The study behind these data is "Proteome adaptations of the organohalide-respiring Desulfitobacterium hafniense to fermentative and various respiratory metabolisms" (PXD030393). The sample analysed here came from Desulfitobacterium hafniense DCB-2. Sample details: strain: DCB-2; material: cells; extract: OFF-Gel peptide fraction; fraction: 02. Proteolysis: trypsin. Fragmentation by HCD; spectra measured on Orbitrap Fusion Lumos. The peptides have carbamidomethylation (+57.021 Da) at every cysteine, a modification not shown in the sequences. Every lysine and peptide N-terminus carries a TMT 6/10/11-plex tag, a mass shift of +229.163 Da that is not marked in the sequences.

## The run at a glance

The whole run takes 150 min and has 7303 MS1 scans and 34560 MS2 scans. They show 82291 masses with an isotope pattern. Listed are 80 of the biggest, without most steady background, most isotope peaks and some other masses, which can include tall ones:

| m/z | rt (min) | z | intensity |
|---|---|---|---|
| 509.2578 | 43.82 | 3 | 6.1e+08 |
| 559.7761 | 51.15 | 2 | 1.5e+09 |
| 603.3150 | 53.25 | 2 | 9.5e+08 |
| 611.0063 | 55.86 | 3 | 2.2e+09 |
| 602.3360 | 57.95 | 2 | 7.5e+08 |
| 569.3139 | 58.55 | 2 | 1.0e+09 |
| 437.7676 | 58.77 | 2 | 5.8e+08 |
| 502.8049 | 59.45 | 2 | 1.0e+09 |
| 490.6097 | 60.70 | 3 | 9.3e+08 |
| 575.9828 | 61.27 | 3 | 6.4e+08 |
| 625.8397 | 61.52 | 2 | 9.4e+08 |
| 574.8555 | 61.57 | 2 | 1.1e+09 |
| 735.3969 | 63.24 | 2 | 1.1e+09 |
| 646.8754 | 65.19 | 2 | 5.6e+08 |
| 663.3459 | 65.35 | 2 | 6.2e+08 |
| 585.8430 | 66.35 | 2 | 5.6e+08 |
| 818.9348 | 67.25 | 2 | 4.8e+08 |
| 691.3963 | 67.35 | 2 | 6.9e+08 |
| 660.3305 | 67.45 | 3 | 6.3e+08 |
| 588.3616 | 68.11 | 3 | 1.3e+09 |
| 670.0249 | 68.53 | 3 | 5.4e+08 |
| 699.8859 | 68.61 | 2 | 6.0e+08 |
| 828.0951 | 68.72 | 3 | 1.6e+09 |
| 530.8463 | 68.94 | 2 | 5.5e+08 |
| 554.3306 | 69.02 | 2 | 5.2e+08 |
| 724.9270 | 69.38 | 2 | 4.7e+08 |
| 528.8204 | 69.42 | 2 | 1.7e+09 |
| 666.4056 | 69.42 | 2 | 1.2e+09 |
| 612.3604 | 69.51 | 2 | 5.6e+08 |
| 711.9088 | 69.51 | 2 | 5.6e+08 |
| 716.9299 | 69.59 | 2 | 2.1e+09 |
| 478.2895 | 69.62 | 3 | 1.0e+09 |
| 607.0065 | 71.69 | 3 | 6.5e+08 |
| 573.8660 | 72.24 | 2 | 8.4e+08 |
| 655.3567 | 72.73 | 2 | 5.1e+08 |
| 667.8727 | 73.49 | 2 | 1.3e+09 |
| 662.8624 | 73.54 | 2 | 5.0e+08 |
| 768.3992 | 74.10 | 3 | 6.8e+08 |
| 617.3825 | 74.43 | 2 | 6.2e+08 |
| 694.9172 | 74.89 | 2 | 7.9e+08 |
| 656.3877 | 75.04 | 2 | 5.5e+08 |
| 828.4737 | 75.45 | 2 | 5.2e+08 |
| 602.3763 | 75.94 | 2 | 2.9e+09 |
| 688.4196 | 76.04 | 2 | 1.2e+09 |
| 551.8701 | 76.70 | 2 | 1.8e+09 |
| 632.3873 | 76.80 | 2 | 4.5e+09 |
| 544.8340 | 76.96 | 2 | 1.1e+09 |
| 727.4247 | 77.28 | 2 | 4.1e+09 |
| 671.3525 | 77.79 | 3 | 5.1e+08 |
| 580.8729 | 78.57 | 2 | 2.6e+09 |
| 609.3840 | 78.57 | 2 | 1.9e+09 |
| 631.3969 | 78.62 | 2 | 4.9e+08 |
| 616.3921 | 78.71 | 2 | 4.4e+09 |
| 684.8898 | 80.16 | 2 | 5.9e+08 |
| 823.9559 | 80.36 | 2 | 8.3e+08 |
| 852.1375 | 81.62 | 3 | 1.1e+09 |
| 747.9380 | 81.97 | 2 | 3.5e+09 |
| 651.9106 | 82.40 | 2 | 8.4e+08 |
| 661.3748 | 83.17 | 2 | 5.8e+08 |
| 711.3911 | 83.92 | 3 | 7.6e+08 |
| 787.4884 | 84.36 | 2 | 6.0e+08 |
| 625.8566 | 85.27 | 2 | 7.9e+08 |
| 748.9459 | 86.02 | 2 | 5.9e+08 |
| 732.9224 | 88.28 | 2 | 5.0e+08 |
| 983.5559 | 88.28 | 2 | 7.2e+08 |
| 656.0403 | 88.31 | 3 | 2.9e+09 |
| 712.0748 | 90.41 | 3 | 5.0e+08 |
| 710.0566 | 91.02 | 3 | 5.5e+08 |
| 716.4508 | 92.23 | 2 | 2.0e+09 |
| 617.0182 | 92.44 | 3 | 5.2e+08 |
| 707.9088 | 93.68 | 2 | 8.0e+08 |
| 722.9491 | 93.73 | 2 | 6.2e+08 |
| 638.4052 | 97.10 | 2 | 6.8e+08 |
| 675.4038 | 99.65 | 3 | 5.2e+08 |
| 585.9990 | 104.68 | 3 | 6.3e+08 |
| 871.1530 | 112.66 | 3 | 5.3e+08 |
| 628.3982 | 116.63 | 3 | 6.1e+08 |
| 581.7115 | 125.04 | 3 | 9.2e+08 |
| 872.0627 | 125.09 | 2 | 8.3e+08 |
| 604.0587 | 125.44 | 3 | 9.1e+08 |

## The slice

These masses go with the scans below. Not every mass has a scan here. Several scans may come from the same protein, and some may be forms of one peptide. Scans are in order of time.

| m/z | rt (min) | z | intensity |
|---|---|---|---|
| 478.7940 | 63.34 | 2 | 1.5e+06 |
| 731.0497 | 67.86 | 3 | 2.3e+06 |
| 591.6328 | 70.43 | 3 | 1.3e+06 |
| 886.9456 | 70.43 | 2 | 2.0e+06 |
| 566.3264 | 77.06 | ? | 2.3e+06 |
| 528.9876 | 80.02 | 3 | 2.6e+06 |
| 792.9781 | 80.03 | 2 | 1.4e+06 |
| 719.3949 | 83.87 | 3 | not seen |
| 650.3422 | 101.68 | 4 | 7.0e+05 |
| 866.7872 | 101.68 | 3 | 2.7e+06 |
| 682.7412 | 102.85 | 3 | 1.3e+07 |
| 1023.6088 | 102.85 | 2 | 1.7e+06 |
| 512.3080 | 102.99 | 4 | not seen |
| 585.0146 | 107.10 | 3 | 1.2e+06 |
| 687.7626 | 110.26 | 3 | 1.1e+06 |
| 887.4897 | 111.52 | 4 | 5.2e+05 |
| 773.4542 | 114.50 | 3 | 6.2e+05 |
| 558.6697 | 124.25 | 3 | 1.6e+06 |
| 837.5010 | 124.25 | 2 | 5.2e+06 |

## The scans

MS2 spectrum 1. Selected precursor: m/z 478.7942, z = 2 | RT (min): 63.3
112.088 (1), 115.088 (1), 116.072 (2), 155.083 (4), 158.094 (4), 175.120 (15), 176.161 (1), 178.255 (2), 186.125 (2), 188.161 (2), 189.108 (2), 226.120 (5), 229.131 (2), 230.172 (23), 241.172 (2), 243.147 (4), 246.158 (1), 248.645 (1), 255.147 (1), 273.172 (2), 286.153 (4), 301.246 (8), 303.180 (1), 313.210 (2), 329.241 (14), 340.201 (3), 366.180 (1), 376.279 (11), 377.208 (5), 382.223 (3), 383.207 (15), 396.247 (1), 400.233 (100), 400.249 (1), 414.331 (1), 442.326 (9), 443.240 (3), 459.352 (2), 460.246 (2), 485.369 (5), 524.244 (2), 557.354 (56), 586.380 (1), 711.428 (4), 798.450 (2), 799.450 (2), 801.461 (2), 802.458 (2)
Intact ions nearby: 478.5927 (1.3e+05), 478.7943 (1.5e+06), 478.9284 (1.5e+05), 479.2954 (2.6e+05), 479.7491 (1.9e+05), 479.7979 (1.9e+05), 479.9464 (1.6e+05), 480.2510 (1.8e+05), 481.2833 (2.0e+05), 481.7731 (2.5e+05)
Fragment matches: 175.120 (y1 +R), 246.158 (y2 +A), 303.180 (y3 +G), 400.233 (y4 +P), 329.241 (b1 +V), 442.326 (b2 +L), 557.354 (b3 +D), 711.428 (b5 +PG), 158.094 (y1-NH3), 229.131 (y2-NH3), 286.153 (y3-NH3), 382.223 (y4-H2O), 383.207 (y4-NH3), 301.246 (a1), 414.331 (a2), 155.083 (int. PG), 226.120 (int. PGA), 112.088 (immonium R-NH3), 230.172 (tag ion)
Top hit: VLDPGAR
Certainty: 0.99

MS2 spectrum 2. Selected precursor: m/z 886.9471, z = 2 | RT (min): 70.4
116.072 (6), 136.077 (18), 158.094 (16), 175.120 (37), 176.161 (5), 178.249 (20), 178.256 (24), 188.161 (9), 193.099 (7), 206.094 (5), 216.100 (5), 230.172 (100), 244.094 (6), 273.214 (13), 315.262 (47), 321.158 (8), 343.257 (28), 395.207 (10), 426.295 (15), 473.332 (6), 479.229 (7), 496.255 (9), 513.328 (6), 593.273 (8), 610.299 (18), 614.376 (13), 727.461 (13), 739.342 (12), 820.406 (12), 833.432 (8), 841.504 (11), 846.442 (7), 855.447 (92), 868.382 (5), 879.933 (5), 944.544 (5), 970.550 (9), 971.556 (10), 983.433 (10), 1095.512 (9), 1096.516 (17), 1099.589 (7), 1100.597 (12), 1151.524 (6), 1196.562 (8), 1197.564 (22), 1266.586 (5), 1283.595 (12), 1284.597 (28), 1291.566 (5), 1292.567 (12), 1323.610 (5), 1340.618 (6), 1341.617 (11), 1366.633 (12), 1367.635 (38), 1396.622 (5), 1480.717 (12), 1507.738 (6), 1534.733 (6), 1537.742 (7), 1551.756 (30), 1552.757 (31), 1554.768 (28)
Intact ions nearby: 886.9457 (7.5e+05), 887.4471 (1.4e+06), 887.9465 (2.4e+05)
Fragment matches: 175.120 (y1 +R), 395.207 (y3 +GY), 496.255 (y4 +T), 610.299 (y5 +N), 739.342 (y6 +E), 868.382 (y7 +E), 1095.512 (y9 +LN), 1196.562 (y10 +T), 1283.595 (y11 +S), 343.257 (b1 +L), 158.094 (y1-NH3), 321.158 (y2-NH3), 479.229 (y4-NH3), 593.273 (y5-NH3), 1366.633 (y12-CH4SO), 426.295 (b2-CH4SO), 513.328 (b3-CH4SO), 614.376 (b4-CH4SO), 727.461 (b5-CH4SO), 841.504 (b6-CH4SO), 970.550 (b7-CH4SO), 1099.589 (b8-CH4SO), 315.262 (a1), 136.077 (immonium Y), 230.172 (tag ion), 971.556 (b7-CH4SO 13C)
Top hit: LM(+15.99)STLNEENTGYR
Certainty: 0.99

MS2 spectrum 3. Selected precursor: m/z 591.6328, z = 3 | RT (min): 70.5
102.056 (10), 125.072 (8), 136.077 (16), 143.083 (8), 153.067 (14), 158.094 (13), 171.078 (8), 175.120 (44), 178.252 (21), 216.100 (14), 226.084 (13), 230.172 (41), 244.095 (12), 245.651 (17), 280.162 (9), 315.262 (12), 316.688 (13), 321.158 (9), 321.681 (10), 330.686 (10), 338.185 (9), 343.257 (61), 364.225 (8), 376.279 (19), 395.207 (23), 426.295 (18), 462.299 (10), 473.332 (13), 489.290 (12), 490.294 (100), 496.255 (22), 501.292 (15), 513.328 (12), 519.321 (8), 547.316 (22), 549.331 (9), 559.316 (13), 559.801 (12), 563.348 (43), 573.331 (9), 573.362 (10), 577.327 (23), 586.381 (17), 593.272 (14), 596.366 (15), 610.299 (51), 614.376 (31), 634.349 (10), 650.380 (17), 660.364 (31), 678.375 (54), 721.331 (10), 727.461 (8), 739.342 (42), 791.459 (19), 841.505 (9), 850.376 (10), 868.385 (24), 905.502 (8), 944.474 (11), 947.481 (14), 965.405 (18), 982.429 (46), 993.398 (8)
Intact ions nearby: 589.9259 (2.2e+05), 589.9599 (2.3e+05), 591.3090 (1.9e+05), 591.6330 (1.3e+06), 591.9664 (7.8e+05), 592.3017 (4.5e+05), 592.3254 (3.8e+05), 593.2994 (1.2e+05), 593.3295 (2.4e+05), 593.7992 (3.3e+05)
Same neutral mass as scan 2, at another charge and at about the same time. Shared peaks include scan 2's b1, y1, y3, y4, y5, y6 and y7.
Fragment matches: 175.120 (y1 +R), 338.185 (y2 +Y), 395.207 (y3 +G), 496.255 (y4 +T), 610.299 (y5 +N), 739.342 (y6 +E), 868.385 (y7 +E), 982.429 (y8 +N), 343.257 (b1 +L), 490.294 (b2 +M(+15.99)), 577.327 (b3 +S), 678.375 (b4 +T), 791.459 (b5 +L), 905.502 (b6 +N), 158.094 (y1-NH3), 321.158 (y2-NH3), 593.272 (y5-NH3), 721.331 (y6-H2O), 850.376 (y7-H2O), 965.405 (y8-NH3), 426.295 (b2-CH4SO), 513.328 (b3-CH4SO), 559.316 (b3-H2O), 614.376 (b4-CH4SO), 660.364 (b4-H2O), 727.461 (b5-CH4SO), 841.505 (b6-CH4SO), 315.262 (a1), 462.299 (a2), 549.331 (a3), 650.380 (a4), 216.100 (int. NT), 226.084 (int. NE-H2O), 244.095 (int. NE), 102.056 (immonium E), 136.077 (immonium Y), 230.172 (tag ion)
Top hit: LM(+15.99)STLNEENTGYR
Certainty: 0.99

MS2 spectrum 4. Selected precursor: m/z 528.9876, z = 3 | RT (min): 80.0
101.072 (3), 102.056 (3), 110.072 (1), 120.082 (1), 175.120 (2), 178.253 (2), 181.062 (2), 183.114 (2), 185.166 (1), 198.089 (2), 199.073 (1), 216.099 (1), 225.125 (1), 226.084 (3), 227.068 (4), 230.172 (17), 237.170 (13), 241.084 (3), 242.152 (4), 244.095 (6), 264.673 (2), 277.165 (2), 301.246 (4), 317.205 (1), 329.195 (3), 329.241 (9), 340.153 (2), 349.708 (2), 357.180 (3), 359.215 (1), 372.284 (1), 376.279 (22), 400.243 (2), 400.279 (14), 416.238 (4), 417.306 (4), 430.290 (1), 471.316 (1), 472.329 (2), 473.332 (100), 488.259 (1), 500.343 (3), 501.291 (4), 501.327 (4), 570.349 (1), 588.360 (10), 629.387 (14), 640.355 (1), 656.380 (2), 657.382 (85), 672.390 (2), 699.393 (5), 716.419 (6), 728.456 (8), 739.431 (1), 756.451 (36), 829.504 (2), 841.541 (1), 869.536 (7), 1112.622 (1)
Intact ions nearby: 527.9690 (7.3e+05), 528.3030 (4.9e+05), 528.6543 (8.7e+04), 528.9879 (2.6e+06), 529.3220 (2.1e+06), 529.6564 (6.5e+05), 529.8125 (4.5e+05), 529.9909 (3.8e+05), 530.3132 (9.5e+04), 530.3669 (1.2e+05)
Fragment matches: 376.279 (y1 +K), 473.332 (y2 +P), 237.170 (y2^2+), 588.360 (y3 +D), 716.419 (y4 +Q), 829.504 (y5 +L), 329.241 (b1 +V), 400.279 (b2 +A), 657.382 (b4 +QE), 756.451 (b5 +V), 869.536 (b6 +L), 1112.622 (b8 +QD), 570.349 (y3-H2O), 699.393 (y4-NH3), 349.708 (y4-H2O^2+), 640.355 (b4-NH3), 739.431 (b5-NH3), 301.246 (a1), 372.284 (a2), 500.343 (a3), 629.387 (a4), 728.456 (a5), 841.541 (a6), 216.099 (int. QD-CO), 242.152 (int. LQ), 244.095 (int. QD), 357.180 (int. QEV), 101.072 (immonium Q), 102.056 (immonium E), 230.172 (tag ion)
Top hit: VAQEVLQDPK
Certainty: 0.99

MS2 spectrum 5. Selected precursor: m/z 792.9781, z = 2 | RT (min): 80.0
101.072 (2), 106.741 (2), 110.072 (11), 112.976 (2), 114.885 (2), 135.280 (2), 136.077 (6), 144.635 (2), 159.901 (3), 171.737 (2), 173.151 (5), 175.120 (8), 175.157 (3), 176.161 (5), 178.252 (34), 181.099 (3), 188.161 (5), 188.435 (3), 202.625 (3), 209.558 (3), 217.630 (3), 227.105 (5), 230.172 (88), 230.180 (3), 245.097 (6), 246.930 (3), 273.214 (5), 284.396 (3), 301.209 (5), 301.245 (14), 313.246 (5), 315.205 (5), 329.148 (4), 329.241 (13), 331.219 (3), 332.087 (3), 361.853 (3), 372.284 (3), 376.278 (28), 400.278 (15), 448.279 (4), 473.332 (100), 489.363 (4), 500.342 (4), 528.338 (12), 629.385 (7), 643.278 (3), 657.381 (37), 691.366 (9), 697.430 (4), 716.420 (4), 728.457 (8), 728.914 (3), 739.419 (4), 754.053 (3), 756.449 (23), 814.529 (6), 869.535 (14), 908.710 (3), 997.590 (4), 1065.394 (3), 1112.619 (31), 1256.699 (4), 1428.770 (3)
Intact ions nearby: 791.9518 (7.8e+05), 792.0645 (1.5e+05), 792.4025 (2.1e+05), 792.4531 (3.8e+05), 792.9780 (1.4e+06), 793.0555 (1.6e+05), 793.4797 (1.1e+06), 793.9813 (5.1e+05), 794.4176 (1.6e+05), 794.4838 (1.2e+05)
The same neutral mass as scan 4, in a different charge state and at about the same time. The peaks in common include that scan's b2, b4, b5, b6, b8, y1, y2 and y4.
Fragment matches: 376.278 (y1 +K), 473.332 (y2 +P), 716.420 (y4 +QD), 329.241 (b1 +V), 400.278 (b2 +A), 528.338 (b3 +Q), 657.381 (b4 +E), 756.449 (b5 +V), 869.535 (b6 +L), 997.590 (b7 +Q), 1112.619 (b8 +D), 739.419 (b5-NH3), 301.245 (a1), 372.284 (a2), 500.342 (a3), 629.385 (a4), 728.457 (a5), 329.148 (int. AQE), 101.072 (immonium Q), 230.172 (tag ion)
Top hit: VAQEVLQDPK
Certainty: 0.99

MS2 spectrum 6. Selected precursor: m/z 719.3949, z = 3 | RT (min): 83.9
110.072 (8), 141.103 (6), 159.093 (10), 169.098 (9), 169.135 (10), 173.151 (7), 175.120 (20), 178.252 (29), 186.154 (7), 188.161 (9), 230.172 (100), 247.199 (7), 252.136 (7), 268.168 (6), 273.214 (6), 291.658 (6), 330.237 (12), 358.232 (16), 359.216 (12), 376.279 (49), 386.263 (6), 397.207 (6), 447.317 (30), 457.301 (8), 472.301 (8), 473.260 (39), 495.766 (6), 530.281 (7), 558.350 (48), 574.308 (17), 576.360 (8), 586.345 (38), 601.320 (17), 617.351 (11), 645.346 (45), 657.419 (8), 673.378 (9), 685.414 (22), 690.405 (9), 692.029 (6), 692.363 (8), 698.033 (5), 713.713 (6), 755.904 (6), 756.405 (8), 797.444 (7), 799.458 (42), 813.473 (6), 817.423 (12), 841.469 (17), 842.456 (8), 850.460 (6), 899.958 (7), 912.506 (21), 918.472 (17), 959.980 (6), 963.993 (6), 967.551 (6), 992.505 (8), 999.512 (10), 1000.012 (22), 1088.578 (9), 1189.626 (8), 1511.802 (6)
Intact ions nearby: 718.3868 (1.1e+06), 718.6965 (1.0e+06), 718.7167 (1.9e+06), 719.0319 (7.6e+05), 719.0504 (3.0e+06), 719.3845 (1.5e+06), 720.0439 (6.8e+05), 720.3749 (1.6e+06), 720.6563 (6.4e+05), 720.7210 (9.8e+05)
Fragment matches: 175.120 (y1 +R), 817.423 (y7), 918.472 (y8 +T), 1088.578 (y10 +GL), 1189.626 (y11 +T), 359.216 (b1 +E), 472.301 (b2 +L), 586.345 (b3 +N), 685.414 (b4 +V), 799.458 (b5 +N), 967.551 (b7 +PA), 558.350 (a3), 657.419 (a4), 713.713 (precursor-NH3^3+), 230.172 (tag ion)
Top hit: ELNVNPATGLTSQEVQAR
Certainty: 0.99

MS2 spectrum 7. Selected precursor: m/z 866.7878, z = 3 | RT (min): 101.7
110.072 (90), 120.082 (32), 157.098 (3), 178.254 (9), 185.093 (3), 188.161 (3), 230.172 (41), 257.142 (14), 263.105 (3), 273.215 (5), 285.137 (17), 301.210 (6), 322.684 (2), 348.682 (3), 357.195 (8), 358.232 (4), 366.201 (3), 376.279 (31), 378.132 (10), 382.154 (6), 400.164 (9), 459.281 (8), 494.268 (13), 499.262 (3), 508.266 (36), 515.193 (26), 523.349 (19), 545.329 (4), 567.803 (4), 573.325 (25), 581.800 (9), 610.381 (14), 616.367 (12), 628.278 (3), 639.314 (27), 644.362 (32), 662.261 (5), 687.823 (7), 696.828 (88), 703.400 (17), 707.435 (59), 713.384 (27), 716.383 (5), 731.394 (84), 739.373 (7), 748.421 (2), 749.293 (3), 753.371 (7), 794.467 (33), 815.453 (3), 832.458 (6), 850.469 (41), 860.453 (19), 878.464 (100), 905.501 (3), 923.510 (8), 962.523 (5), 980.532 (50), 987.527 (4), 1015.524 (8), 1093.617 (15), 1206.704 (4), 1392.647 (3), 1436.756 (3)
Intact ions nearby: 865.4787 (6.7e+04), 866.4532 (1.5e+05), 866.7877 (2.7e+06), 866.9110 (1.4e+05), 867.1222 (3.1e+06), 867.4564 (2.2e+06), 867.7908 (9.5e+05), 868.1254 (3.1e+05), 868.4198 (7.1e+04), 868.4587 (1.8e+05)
Fragment matches: 376.279 (y1 +K), 523.349 (y2 +F), 610.381 (y3 +S), 707.435 (y4 +P), 794.467 (y5 +S), 923.510 (y6 +E), 980.532 (y7 +G), 1093.617 (y8 +I), 1206.704 (y9 +L), 1436.756 (y11 +DD), 301.210 (b1 +A), 358.232 (b2 +G), 459.281 (b3 +T), 573.325 (b4 +N), 644.362 (b5 +A), 731.394 (b6 +S), 878.464 (b7 +F), 1015.524 (b8 +H), 508.266 (b8^2+), 581.800 (b9^2+ +F), 639.314 (b10^2+ +D), 1392.647 (b11 +D), 696.828 (b11^2+), 753.371 (b12^2+ +L), 905.501 (y6-H2O), 962.523 (y7-H2O), 713.384 (b6-H2O), 860.453 (b7-H2O), 499.262 (b8-H2O^2+), 687.823 (b11-H2O^2+), 273.215 (a1), 545.329 (a4), 616.367 (a5), 703.400 (a6), 850.469 (a7), 987.527 (a8), 157.098 (int. SP-CO), 185.093 (int. SP), 257.142 (int. FH-CO), 263.105 (int. FD), 285.137 (int. FH), 378.132 (int. FDD), 400.164 (int. HFD), 515.193 (int. HFDD), 110.072 (immonium H), 120.082 (immonium F), 230.172 (tag ion)
Top hit: AGTNASFHFDDLIGESPSFK
Certainty: 0.99

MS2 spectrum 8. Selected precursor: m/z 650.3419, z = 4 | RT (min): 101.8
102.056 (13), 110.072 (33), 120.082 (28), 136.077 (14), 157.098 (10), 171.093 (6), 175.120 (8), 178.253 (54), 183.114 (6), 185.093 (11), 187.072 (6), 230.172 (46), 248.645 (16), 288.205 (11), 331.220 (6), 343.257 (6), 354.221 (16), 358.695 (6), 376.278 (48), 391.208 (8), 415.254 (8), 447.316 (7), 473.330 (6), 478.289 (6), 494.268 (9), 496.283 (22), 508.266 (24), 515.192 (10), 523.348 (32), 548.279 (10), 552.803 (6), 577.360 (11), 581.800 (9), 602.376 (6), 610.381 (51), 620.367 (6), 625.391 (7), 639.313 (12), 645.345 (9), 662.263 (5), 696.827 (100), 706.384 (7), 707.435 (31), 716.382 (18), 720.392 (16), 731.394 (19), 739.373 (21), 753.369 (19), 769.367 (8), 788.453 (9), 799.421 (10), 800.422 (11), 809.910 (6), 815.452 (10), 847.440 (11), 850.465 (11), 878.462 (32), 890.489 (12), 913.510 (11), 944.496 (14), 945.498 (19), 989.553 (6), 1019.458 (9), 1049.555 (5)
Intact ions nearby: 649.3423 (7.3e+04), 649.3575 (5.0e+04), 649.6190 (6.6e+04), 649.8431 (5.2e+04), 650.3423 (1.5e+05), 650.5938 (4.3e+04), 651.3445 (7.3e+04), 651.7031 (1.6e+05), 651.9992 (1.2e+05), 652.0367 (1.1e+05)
The same neutral mass as scan 7, in a different charge state and at about the same time. Shared peaks include scan 7's b9^2+, b10^2+, b11^2+, b12^2+, y1, y2, y3 and y4.
Fragment matches: 376.278 (y1 +K), 523.348 (y2 +F), 610.381 (y3 +S), 707.435 (y4 +P), 354.221 (y4^2+), 731.394 (b6), 878.462 (b7 +F), 508.266 (b8^2+ +H), 581.800 (b9^2+ +F), 639.313 (b10^2+ +D), 696.827 (b11^2+ +D), 753.369 (b12^2+ +L), 809.910 (b13^2+ +I), 850.465 (a7), 157.098 (int. SP-CO), 185.093 (int. SP), 187.072 (int. GE), 515.192 (int. HFDD), 102.056 (immonium E), 110.072 (immonium H), 120.082 (immonium F), 230.172 (tag ion)
Top hit: AGTNASFHFDDLIGESPSFK
Certainty: 0.99

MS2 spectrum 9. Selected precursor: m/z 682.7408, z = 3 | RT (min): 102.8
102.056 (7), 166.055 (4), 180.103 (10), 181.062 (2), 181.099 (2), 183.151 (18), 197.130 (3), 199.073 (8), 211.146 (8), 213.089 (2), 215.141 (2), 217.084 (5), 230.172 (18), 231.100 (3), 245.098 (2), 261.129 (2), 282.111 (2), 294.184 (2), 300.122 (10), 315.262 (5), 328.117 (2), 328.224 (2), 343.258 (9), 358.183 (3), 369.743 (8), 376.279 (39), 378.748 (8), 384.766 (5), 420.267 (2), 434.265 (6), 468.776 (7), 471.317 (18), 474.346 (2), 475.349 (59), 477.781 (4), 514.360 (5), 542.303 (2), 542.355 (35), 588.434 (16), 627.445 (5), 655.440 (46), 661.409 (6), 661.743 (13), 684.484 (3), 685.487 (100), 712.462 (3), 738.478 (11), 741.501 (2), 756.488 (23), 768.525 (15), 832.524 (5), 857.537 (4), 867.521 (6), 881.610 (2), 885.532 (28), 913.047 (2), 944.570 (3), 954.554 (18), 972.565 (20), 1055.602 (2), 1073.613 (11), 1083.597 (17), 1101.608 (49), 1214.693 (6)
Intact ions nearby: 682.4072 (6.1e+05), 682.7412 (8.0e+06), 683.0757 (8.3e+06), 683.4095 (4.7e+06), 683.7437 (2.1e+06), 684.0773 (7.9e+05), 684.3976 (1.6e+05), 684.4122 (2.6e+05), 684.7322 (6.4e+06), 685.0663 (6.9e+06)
Fragment matches: 376.279 (y1 +K), 475.349 (y2 +V), 588.434 (y3 +I), 685.487 (y4 +P), 832.524 (y5 +M(+15.99)), 343.258 (b1 +I), 471.317 (b2 +Q), 542.355 (b3 +A), 655.440 (b4 +L), 756.488 (b5 +T), 885.532 (b6 +E), 972.565 (b7 +S), 1101.608 (b8 +E), 1214.693 (b9 +I), 768.525 (y5-CH4SO), 881.610 (y6-CH4SO), 738.478 (b5-H2O), 867.521 (b6-H2O), 954.554 (b7-H2O), 1083.597 (b8-H2O), 315.262 (a1), 514.360 (a3), 627.445 (a4), 857.537 (a6), 944.570 (a7), 1073.613 (a8), 661.409 (precursor-CH4SO^3+), 183.151 (int. PI-CO), 197.130 (int. LT-H2O), 199.073 (int. ES-H2O), 211.146 (int. PI), 213.089 (int. TE-H2O), 215.141 (int. LT), 217.084 (int. ES), 231.100 (int. TE), 245.098 (int. M(+15.99)P), 261.129 (int. IM(+15.99)), 358.183 (int. IM(+15.99)P), 102.056 (immonium E), 230.172 (tag ion), 661.743 (precursor-CH4SO^3+ 13C)
Top hit: IQALTESEIM(+15.99)PIVK
Certainty: 0.99

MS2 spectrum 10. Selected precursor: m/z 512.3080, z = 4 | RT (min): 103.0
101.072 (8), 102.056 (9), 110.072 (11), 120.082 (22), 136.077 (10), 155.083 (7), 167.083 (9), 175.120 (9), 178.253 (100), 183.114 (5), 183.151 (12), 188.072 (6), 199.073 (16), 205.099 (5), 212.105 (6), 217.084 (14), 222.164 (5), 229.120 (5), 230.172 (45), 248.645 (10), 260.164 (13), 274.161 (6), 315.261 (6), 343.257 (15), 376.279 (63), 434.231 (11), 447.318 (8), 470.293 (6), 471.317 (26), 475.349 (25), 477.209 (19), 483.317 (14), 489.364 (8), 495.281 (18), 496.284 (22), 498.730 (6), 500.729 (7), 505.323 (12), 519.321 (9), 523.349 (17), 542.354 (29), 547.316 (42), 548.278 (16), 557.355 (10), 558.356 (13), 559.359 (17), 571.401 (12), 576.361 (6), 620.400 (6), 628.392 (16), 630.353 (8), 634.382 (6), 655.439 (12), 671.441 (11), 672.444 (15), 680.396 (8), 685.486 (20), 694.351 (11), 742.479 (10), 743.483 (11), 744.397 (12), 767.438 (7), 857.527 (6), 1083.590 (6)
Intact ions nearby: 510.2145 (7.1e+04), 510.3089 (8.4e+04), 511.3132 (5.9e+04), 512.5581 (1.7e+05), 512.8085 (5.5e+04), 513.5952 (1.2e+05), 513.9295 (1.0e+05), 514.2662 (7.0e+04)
Same neutral mass as scan 9, in a different charge state and at about the same time. The peaks in common include that scan's b1, b2, b3, b4, y1, y2 and y4.
Fragment matches: 376.279 (y1 +K), 475.349 (y2 +V), 685.486 (y4 +PI), 343.257 (b1 +I), 471.317 (b2 +Q), 542.354 (b3 +A), 655.439 (b4 +L), 571.401 (y3-NH3), 1083.590 (b8-H2O), 315.261 (a1), 477.209 (int. SEIM(+15.99)), 101.072 (immonium Q), 102.056 (immonium E), 230.172 (tag ion)
Top hit: IQALTESEIM(+15.99)PIVK
Certainty: 0.99

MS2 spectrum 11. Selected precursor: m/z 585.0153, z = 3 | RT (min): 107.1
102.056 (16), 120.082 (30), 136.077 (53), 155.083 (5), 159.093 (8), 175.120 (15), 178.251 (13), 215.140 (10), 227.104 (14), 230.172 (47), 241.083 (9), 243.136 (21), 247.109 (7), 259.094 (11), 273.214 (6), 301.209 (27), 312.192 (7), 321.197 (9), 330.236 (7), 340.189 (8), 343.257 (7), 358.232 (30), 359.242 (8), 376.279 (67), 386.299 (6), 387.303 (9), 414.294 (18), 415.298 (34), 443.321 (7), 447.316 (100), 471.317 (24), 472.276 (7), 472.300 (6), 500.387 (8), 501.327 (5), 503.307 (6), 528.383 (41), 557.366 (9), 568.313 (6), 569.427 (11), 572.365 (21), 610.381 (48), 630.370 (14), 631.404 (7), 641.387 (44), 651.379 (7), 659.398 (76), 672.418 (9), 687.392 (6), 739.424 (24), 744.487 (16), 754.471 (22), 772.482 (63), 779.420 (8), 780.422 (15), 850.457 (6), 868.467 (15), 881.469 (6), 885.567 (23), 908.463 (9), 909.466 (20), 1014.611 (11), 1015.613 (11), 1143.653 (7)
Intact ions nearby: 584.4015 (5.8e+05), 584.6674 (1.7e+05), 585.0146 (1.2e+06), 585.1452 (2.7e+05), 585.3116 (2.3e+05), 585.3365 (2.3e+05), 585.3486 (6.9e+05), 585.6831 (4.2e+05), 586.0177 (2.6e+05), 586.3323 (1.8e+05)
Fragment matches: 376.279 (y1 +K), 447.316 (y2 +A), 610.381 (y3 +Y), 739.424 (y4 +E), 868.467 (y5 +E), 358.232 (b1 +Q), 471.317 (b2 +I), 572.365 (b3 +T), 659.398 (b4 +S), 772.482 (b5 +I), 885.567 (b6 +L), 1014.611 (b7 +E), 1143.653 (b8 +E), 850.457 (y5-H2O), 641.387 (b4-H2O), 754.471 (b5-H2O), 330.236 (a1), 443.321 (a2), 631.404 (a4), 744.487 (a5), 215.140 (int. IT), 241.083 (int. EE-H2O), 243.136 (int. LE), 259.094 (int. EE), 102.056 (immonium E), 136.077 (immonium Y), 230.172 (tag ion), 1015.613 (b7 13C)
Top hit: QITSILEEYAK
Certainty: 0.99

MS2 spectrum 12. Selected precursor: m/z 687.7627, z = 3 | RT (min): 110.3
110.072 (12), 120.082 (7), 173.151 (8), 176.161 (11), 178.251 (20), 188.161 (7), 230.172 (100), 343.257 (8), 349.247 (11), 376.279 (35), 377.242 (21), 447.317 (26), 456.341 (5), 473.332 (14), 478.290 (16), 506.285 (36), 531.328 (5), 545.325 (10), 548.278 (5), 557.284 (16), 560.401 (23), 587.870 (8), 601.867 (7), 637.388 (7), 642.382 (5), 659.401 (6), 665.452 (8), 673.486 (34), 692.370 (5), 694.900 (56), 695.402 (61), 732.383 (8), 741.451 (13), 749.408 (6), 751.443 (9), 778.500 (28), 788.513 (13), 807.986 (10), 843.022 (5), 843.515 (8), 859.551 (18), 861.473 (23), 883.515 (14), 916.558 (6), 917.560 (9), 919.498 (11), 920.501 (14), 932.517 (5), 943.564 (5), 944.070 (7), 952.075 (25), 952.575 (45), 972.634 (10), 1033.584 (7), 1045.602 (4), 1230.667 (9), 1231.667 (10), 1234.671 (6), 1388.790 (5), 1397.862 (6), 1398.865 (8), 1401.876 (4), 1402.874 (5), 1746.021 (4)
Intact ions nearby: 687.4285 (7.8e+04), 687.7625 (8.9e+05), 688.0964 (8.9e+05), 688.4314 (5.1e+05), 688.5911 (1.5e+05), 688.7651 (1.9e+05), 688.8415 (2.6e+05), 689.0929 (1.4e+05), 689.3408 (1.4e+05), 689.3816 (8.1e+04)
Fragment matches: 376.279 (y1 +K), 447.317 (y2 +A), 560.401 (y3 +L), 673.486 (y4 +I), 788.513 (y5 +D), 859.551 (y6 +A), 972.634 (y7 +I), 665.452 (y8^2+ +K), 778.500 (y10^2+ +PE), 843.022 (y11^2+ +E), 377.242 (b1 +F), 506.285 (b2 +E), 732.383 (b4 +PE), 545.325 (b5^2+ +K), 601.867 (b6^2+ +I), 637.388 (b7^2+ +A), 1388.790 (b8 +D), 694.900 (b8^2+), 751.443 (b9^2+ +I), 807.986 (b10^2+ +L), 349.247 (a1), 478.290 (a2), 883.515 (int. PEKIAD), 120.082 (immonium F), 230.172 (tag ion), 695.402 (b8^2+ 13C)
Top hit: FEPEKIADILAK
Certainty: 0.99

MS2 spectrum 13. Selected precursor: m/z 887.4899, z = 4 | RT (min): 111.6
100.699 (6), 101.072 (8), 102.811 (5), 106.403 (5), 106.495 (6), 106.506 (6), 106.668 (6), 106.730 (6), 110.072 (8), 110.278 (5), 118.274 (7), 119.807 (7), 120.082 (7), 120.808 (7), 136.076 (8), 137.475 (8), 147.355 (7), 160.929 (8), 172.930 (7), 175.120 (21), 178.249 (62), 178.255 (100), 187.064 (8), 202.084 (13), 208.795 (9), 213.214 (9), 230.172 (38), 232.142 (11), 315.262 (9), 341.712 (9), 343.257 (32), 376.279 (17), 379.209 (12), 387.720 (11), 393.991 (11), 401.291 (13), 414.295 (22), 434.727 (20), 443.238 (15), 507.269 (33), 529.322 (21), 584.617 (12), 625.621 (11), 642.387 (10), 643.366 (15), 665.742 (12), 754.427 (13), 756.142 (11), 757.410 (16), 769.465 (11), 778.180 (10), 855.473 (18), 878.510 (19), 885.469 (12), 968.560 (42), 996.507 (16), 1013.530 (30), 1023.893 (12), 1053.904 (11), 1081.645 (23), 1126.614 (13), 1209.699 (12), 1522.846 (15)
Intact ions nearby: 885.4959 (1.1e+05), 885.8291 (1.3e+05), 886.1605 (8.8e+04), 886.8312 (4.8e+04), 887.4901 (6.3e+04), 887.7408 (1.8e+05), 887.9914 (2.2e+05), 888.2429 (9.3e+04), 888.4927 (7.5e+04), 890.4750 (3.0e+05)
Fragment matches: 175.120 (y1 +R), 401.291 (y3 +LL), 754.427 (y6 +THD), 855.473 (y7 +T), 968.560 (y8 +L), 1081.645 (y9 +I), 1209.699 (y10 +Q), 1522.846 (y13 +ANQ), 343.257 (b1 +L), 414.295 (b2 +A), 529.322 (b3 +D), 643.366 (b4 +N), 757.410 (b5 +N), 885.469 (b6 +Q), 1013.530 (b7 +Q), 1126.614 (b8 +L), 996.507 (b7-NH3), 315.262 (a1), 101.072 (immonium Q), 110.072 (immonium H), 230.172 (tag ion)
Top hit: LADNNQQLLLANSELSAANQQILTTHDLLR
Certainty: 0.99

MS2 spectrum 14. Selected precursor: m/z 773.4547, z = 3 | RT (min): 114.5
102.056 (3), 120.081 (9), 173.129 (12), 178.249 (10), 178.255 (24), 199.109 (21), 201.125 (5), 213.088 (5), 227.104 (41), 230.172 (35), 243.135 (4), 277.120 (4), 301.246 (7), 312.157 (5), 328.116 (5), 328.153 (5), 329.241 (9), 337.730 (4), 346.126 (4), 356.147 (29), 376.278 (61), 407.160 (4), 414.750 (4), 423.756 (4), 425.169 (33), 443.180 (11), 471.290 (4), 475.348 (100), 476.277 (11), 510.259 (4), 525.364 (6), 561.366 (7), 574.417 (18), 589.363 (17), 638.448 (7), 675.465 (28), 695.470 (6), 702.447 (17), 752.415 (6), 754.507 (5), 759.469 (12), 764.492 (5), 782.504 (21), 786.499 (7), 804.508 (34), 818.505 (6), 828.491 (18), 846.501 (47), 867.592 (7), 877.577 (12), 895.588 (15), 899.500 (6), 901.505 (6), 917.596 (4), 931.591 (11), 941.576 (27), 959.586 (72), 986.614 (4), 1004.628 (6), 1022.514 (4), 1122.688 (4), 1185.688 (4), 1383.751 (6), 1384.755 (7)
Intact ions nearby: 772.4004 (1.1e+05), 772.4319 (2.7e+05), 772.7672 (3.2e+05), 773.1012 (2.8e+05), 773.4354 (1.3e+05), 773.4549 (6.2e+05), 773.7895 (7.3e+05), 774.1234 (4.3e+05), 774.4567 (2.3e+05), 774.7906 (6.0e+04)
Fragment matches: 376.278 (y1 +K), 475.348 (y2 +V), 574.417 (y3 +V), 675.465 (y4 +T), 804.508 (y5 +E), 917.596 (y6 +I), 1004.628 (y7 +S), 329.241 (b1 +V), 476.277 (b2 +M(+15.99)), 589.363 (b3 +L), 702.447 (b4 +I), 759.469 (b5 +G), 846.501 (b6 +S), 959.586 (b7 +L), 1185.688 (b9 +PE), 786.499 (y5-H2O), 986.614 (y7-H2O), 525.364 (b3-CH4SO), 638.448 (b4-CH4SO), 695.470 (b5-CH4SO), 782.504 (b6-CH4SO), 828.491 (b6-H2O), 895.588 (b7-CH4SO), 941.576 (b7-H2O), 1383.751 (b11-H2O), 301.246 (a1), 561.366 (a3), 818.505 (a6), 931.591 (a7), 173.129 (int. SL-CO), 199.109 (int. PE-CO), 201.125 (int. SL), 227.104 (int. PE), 243.135 (int. IE), 328.116 (int. EES-H2O), 346.126 (int. EES), 356.147 (int. PEE), 443.180 (int. PEES), 102.056 (immonium E), 230.172 (tag ion), 1384.755 (b11-H2O 13C)
Top hit: VM(+15.99)LIGSLPEESIETVVK
Certainty: 0.99

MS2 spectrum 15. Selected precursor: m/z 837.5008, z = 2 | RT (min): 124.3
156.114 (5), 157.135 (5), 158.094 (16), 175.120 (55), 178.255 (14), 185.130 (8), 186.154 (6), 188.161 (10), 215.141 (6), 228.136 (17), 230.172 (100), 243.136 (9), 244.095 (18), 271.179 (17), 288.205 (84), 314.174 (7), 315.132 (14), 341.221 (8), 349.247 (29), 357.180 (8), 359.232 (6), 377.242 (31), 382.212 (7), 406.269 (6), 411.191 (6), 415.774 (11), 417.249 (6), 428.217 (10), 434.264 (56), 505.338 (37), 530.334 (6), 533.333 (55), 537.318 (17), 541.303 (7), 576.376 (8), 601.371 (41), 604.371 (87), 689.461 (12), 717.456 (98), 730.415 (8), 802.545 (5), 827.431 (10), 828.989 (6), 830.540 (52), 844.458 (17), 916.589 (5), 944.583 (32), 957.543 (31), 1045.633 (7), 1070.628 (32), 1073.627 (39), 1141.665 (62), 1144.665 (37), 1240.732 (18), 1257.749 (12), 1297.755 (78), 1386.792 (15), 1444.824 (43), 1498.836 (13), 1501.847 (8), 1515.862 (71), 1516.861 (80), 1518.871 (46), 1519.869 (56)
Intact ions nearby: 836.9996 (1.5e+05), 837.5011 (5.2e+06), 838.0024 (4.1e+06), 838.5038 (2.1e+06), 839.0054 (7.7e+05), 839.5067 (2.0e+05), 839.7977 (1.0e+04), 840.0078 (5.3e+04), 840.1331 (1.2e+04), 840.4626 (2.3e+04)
Fragment matches: 175.120 (y1 +R), 288.205 (y2 +L), 417.249 (y3 +E), 530.334 (y4 +L), 601.371 (y5 +A), 730.415 (y6 +E), 844.458 (y7 +N), 957.543 (y8 +L), 1070.628 (y9 +L), 1141.665 (y10 +A), 1240.732 (y11 +V), 1297.755 (y12 +G), 377.242 (b1 +F), 434.264 (b2 +G), 533.333 (b3 +V), 604.371 (b4 +A), 717.456 (b5 +L), 830.540 (b6 +L), 944.583 (b7 +N), 1073.627 (b8 +E), 1144.665 (b9 +A), 1257.749 (b10 +L), 1386.792 (b11 +E), 158.094 (y1-NH3), 271.179 (y2-NH3), 827.431 (y7-NH3), 349.247 (a1), 406.269 (a2), 505.338 (a3), 576.376 (a4), 689.461 (a5), 802.545 (a6), 916.589 (a7), 1045.633 (a8), 828.989 (precursor-NH3^2+), 157.135 (int. AL-CO), 185.130 (int. AL), 215.141 (int. LE-CO), 228.136 (int. LN), 243.136 (int. LE), 244.095 (int. NE), 314.174 (int. EAL), 315.132 (int. NEA), 341.221 (int. LLN), 357.180 (int. LNE), 428.217 (int. LNEA), 230.172 (tag ion)
Top hit: FGVALLNEALELR
Certainty: 0.99

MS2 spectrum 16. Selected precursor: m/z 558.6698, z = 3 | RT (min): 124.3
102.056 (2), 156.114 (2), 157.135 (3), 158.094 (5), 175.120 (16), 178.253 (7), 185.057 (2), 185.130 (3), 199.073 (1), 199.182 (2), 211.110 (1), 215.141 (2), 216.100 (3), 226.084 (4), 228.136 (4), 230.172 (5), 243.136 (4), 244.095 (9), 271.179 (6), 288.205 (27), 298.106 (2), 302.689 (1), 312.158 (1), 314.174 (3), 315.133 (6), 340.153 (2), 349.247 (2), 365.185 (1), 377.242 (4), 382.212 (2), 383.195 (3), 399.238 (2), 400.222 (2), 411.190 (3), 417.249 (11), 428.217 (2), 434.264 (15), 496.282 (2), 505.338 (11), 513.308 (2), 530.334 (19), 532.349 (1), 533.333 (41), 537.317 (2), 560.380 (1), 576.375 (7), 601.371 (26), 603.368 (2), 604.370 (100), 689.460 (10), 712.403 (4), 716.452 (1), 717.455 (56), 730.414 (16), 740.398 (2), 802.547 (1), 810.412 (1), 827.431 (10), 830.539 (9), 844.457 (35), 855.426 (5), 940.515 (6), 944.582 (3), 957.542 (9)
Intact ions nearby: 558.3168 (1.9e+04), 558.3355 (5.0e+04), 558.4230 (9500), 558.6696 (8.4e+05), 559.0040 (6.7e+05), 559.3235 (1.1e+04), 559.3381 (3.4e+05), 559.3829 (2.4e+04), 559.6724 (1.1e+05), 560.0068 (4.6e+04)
Same neutral mass as scan 15, at another charge and at about the same time. Recurring here: that scan's y1, y2, y3, y4, y5, y6, y7 and y8.
Fragment matches: 175.120 (y1 +R), 288.205 (y2 +L), 417.249 (y3 +E), 530.334 (y4 +L), 601.371 (y5 +A), 730.414 (y6 +E), 844.457 (y7 +N), 957.542 (y8 +L), 377.242 (b1 +F), 434.264 (b2 +G), 533.333 (b3 +V), 604.370 (b4 +A), 717.455 (b5 +L), 830.539 (b6 +L), 944.582 (b7 +N), 158.094 (y1-NH3), 271.179 (y2-NH3), 399.238 (y3-H2O), 400.222 (y3-NH3), 513.308 (y4-NH3), 712.403 (y6-H2O), 827.431 (y7-NH3), 940.515 (y8-NH3), 349.247 (a1), 505.338 (a3), 576.375 (a4), 689.460 (a5), 802.547 (a6), 157.135 (int. AL-CO), 185.130 (int. AL), 215.141 (int. LE-CO), 216.100 (int. NE-CO), 226.084 (int. NE-H2O), 228.136 (int. LN), 243.136 (int. LE), 244.095 (int. NE), 314.174 (int. EAL), 315.133 (int. NEA), 428.217 (int. LNEA), 102.056 (immonium E), 230.172 (tag ion)
Top hit: FGVALLNEALELR
Certainty: 0.99

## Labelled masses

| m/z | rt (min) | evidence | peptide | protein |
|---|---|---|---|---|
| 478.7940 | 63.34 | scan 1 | VLDPGAR | CO dehydrogenase/acetyl-CoA synthase delta subunit, TIM barrel (B8FXA1) |
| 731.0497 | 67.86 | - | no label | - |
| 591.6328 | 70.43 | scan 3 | LM(+15.99)STLNEENTGYR | P-type Ca(2+) transporter (B8FTH5) |
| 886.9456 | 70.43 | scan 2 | LM(+15.99)STLNEENTGYR | P-type Ca(2+) transporter (B8FTH5) |
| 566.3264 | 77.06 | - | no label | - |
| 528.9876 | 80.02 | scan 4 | VAQEVLQDPK | P-type Ca(2+) transporter (B8FTH5) |
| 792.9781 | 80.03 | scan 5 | VAQEVLQDPK | P-type Ca(2+) transporter (B8FTH5) |
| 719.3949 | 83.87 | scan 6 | ELNVNPATGLTSQEVQAR | P-type Ca(2+) transporter (B8FTH5) |
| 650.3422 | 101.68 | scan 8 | AGTNASFHFDDLIGESPSFK | Sigma54 specific transcriptional regulator, Fis family (B8FQQ1) |
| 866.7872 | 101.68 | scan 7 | AGTNASFHFDDLIGESPSFK | Sigma54 specific transcriptional regulator, Fis family (B8FQQ1) |
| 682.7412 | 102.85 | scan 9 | IQALTESEIM(+15.99)PIVK | Alanine racemase (B8G280) |
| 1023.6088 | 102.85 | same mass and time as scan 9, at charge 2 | IQALTESEIM(+15.99)PIVK | Alanine racemase (B8G280) |
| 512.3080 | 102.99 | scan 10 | IQALTESEIM(+15.99)PIVK | Alanine racemase (B8G280) |
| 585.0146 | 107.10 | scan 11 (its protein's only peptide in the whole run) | QITSILEEYAK | Stage 0 sporulation protein A homolog (B8FSV6) (rests on one peptide) |
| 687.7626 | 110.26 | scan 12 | FEPEKIADILAK | CO dehydrogenase/acetyl-CoA synthase delta subunit, TIM barrel (B8FXA1) |
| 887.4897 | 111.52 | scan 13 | LADNNQQLLLANSELSAANQQILTTHDLLR | Sigma54 specific transcriptional regulator, Fis family (B8FQQ1) |
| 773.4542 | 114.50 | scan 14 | VM(+15.99)LIGSLPEESIETVVK | Alanine racemase (B8G280) |
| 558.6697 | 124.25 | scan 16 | FGVALLNEALELR | Alanine racemase (B8G280) |
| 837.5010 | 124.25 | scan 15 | FGVALLNEALELR | Alanine racemase (B8G280) |

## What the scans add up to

- Scans 1 and 12: 2 peptides of CO dehydrogenase/acetyl-CoA synthase delta subunit, TIM barrel (Dhaf_2796, B8FXA1). These scans cover residues 227-233 and 379-390 of its 440 residues.
- Scans 2, 3, 4, 5 and 6: 3 peptides of P-type Ca(2+) transporter (Dhaf_2380, B8FTH5). These scans cover residues 13-30, 174-183 and 424-436 of its 882 residues.
- Scans 7, 8 and 13: 2 peptides of Sigma54 specific transcriptional regulator, Fis family (Dhaf_1900, B8FQQ1). These scans cover residues 247-276 and 389-408 of its 717 residues.
- Scans 9, 10, 14, 15 and 16: 3 peptides of Alanine racemase (Dhaf_1342, B8G280). These scans cover residues 23-36, 59-71 and 79-95 of its 370 residues.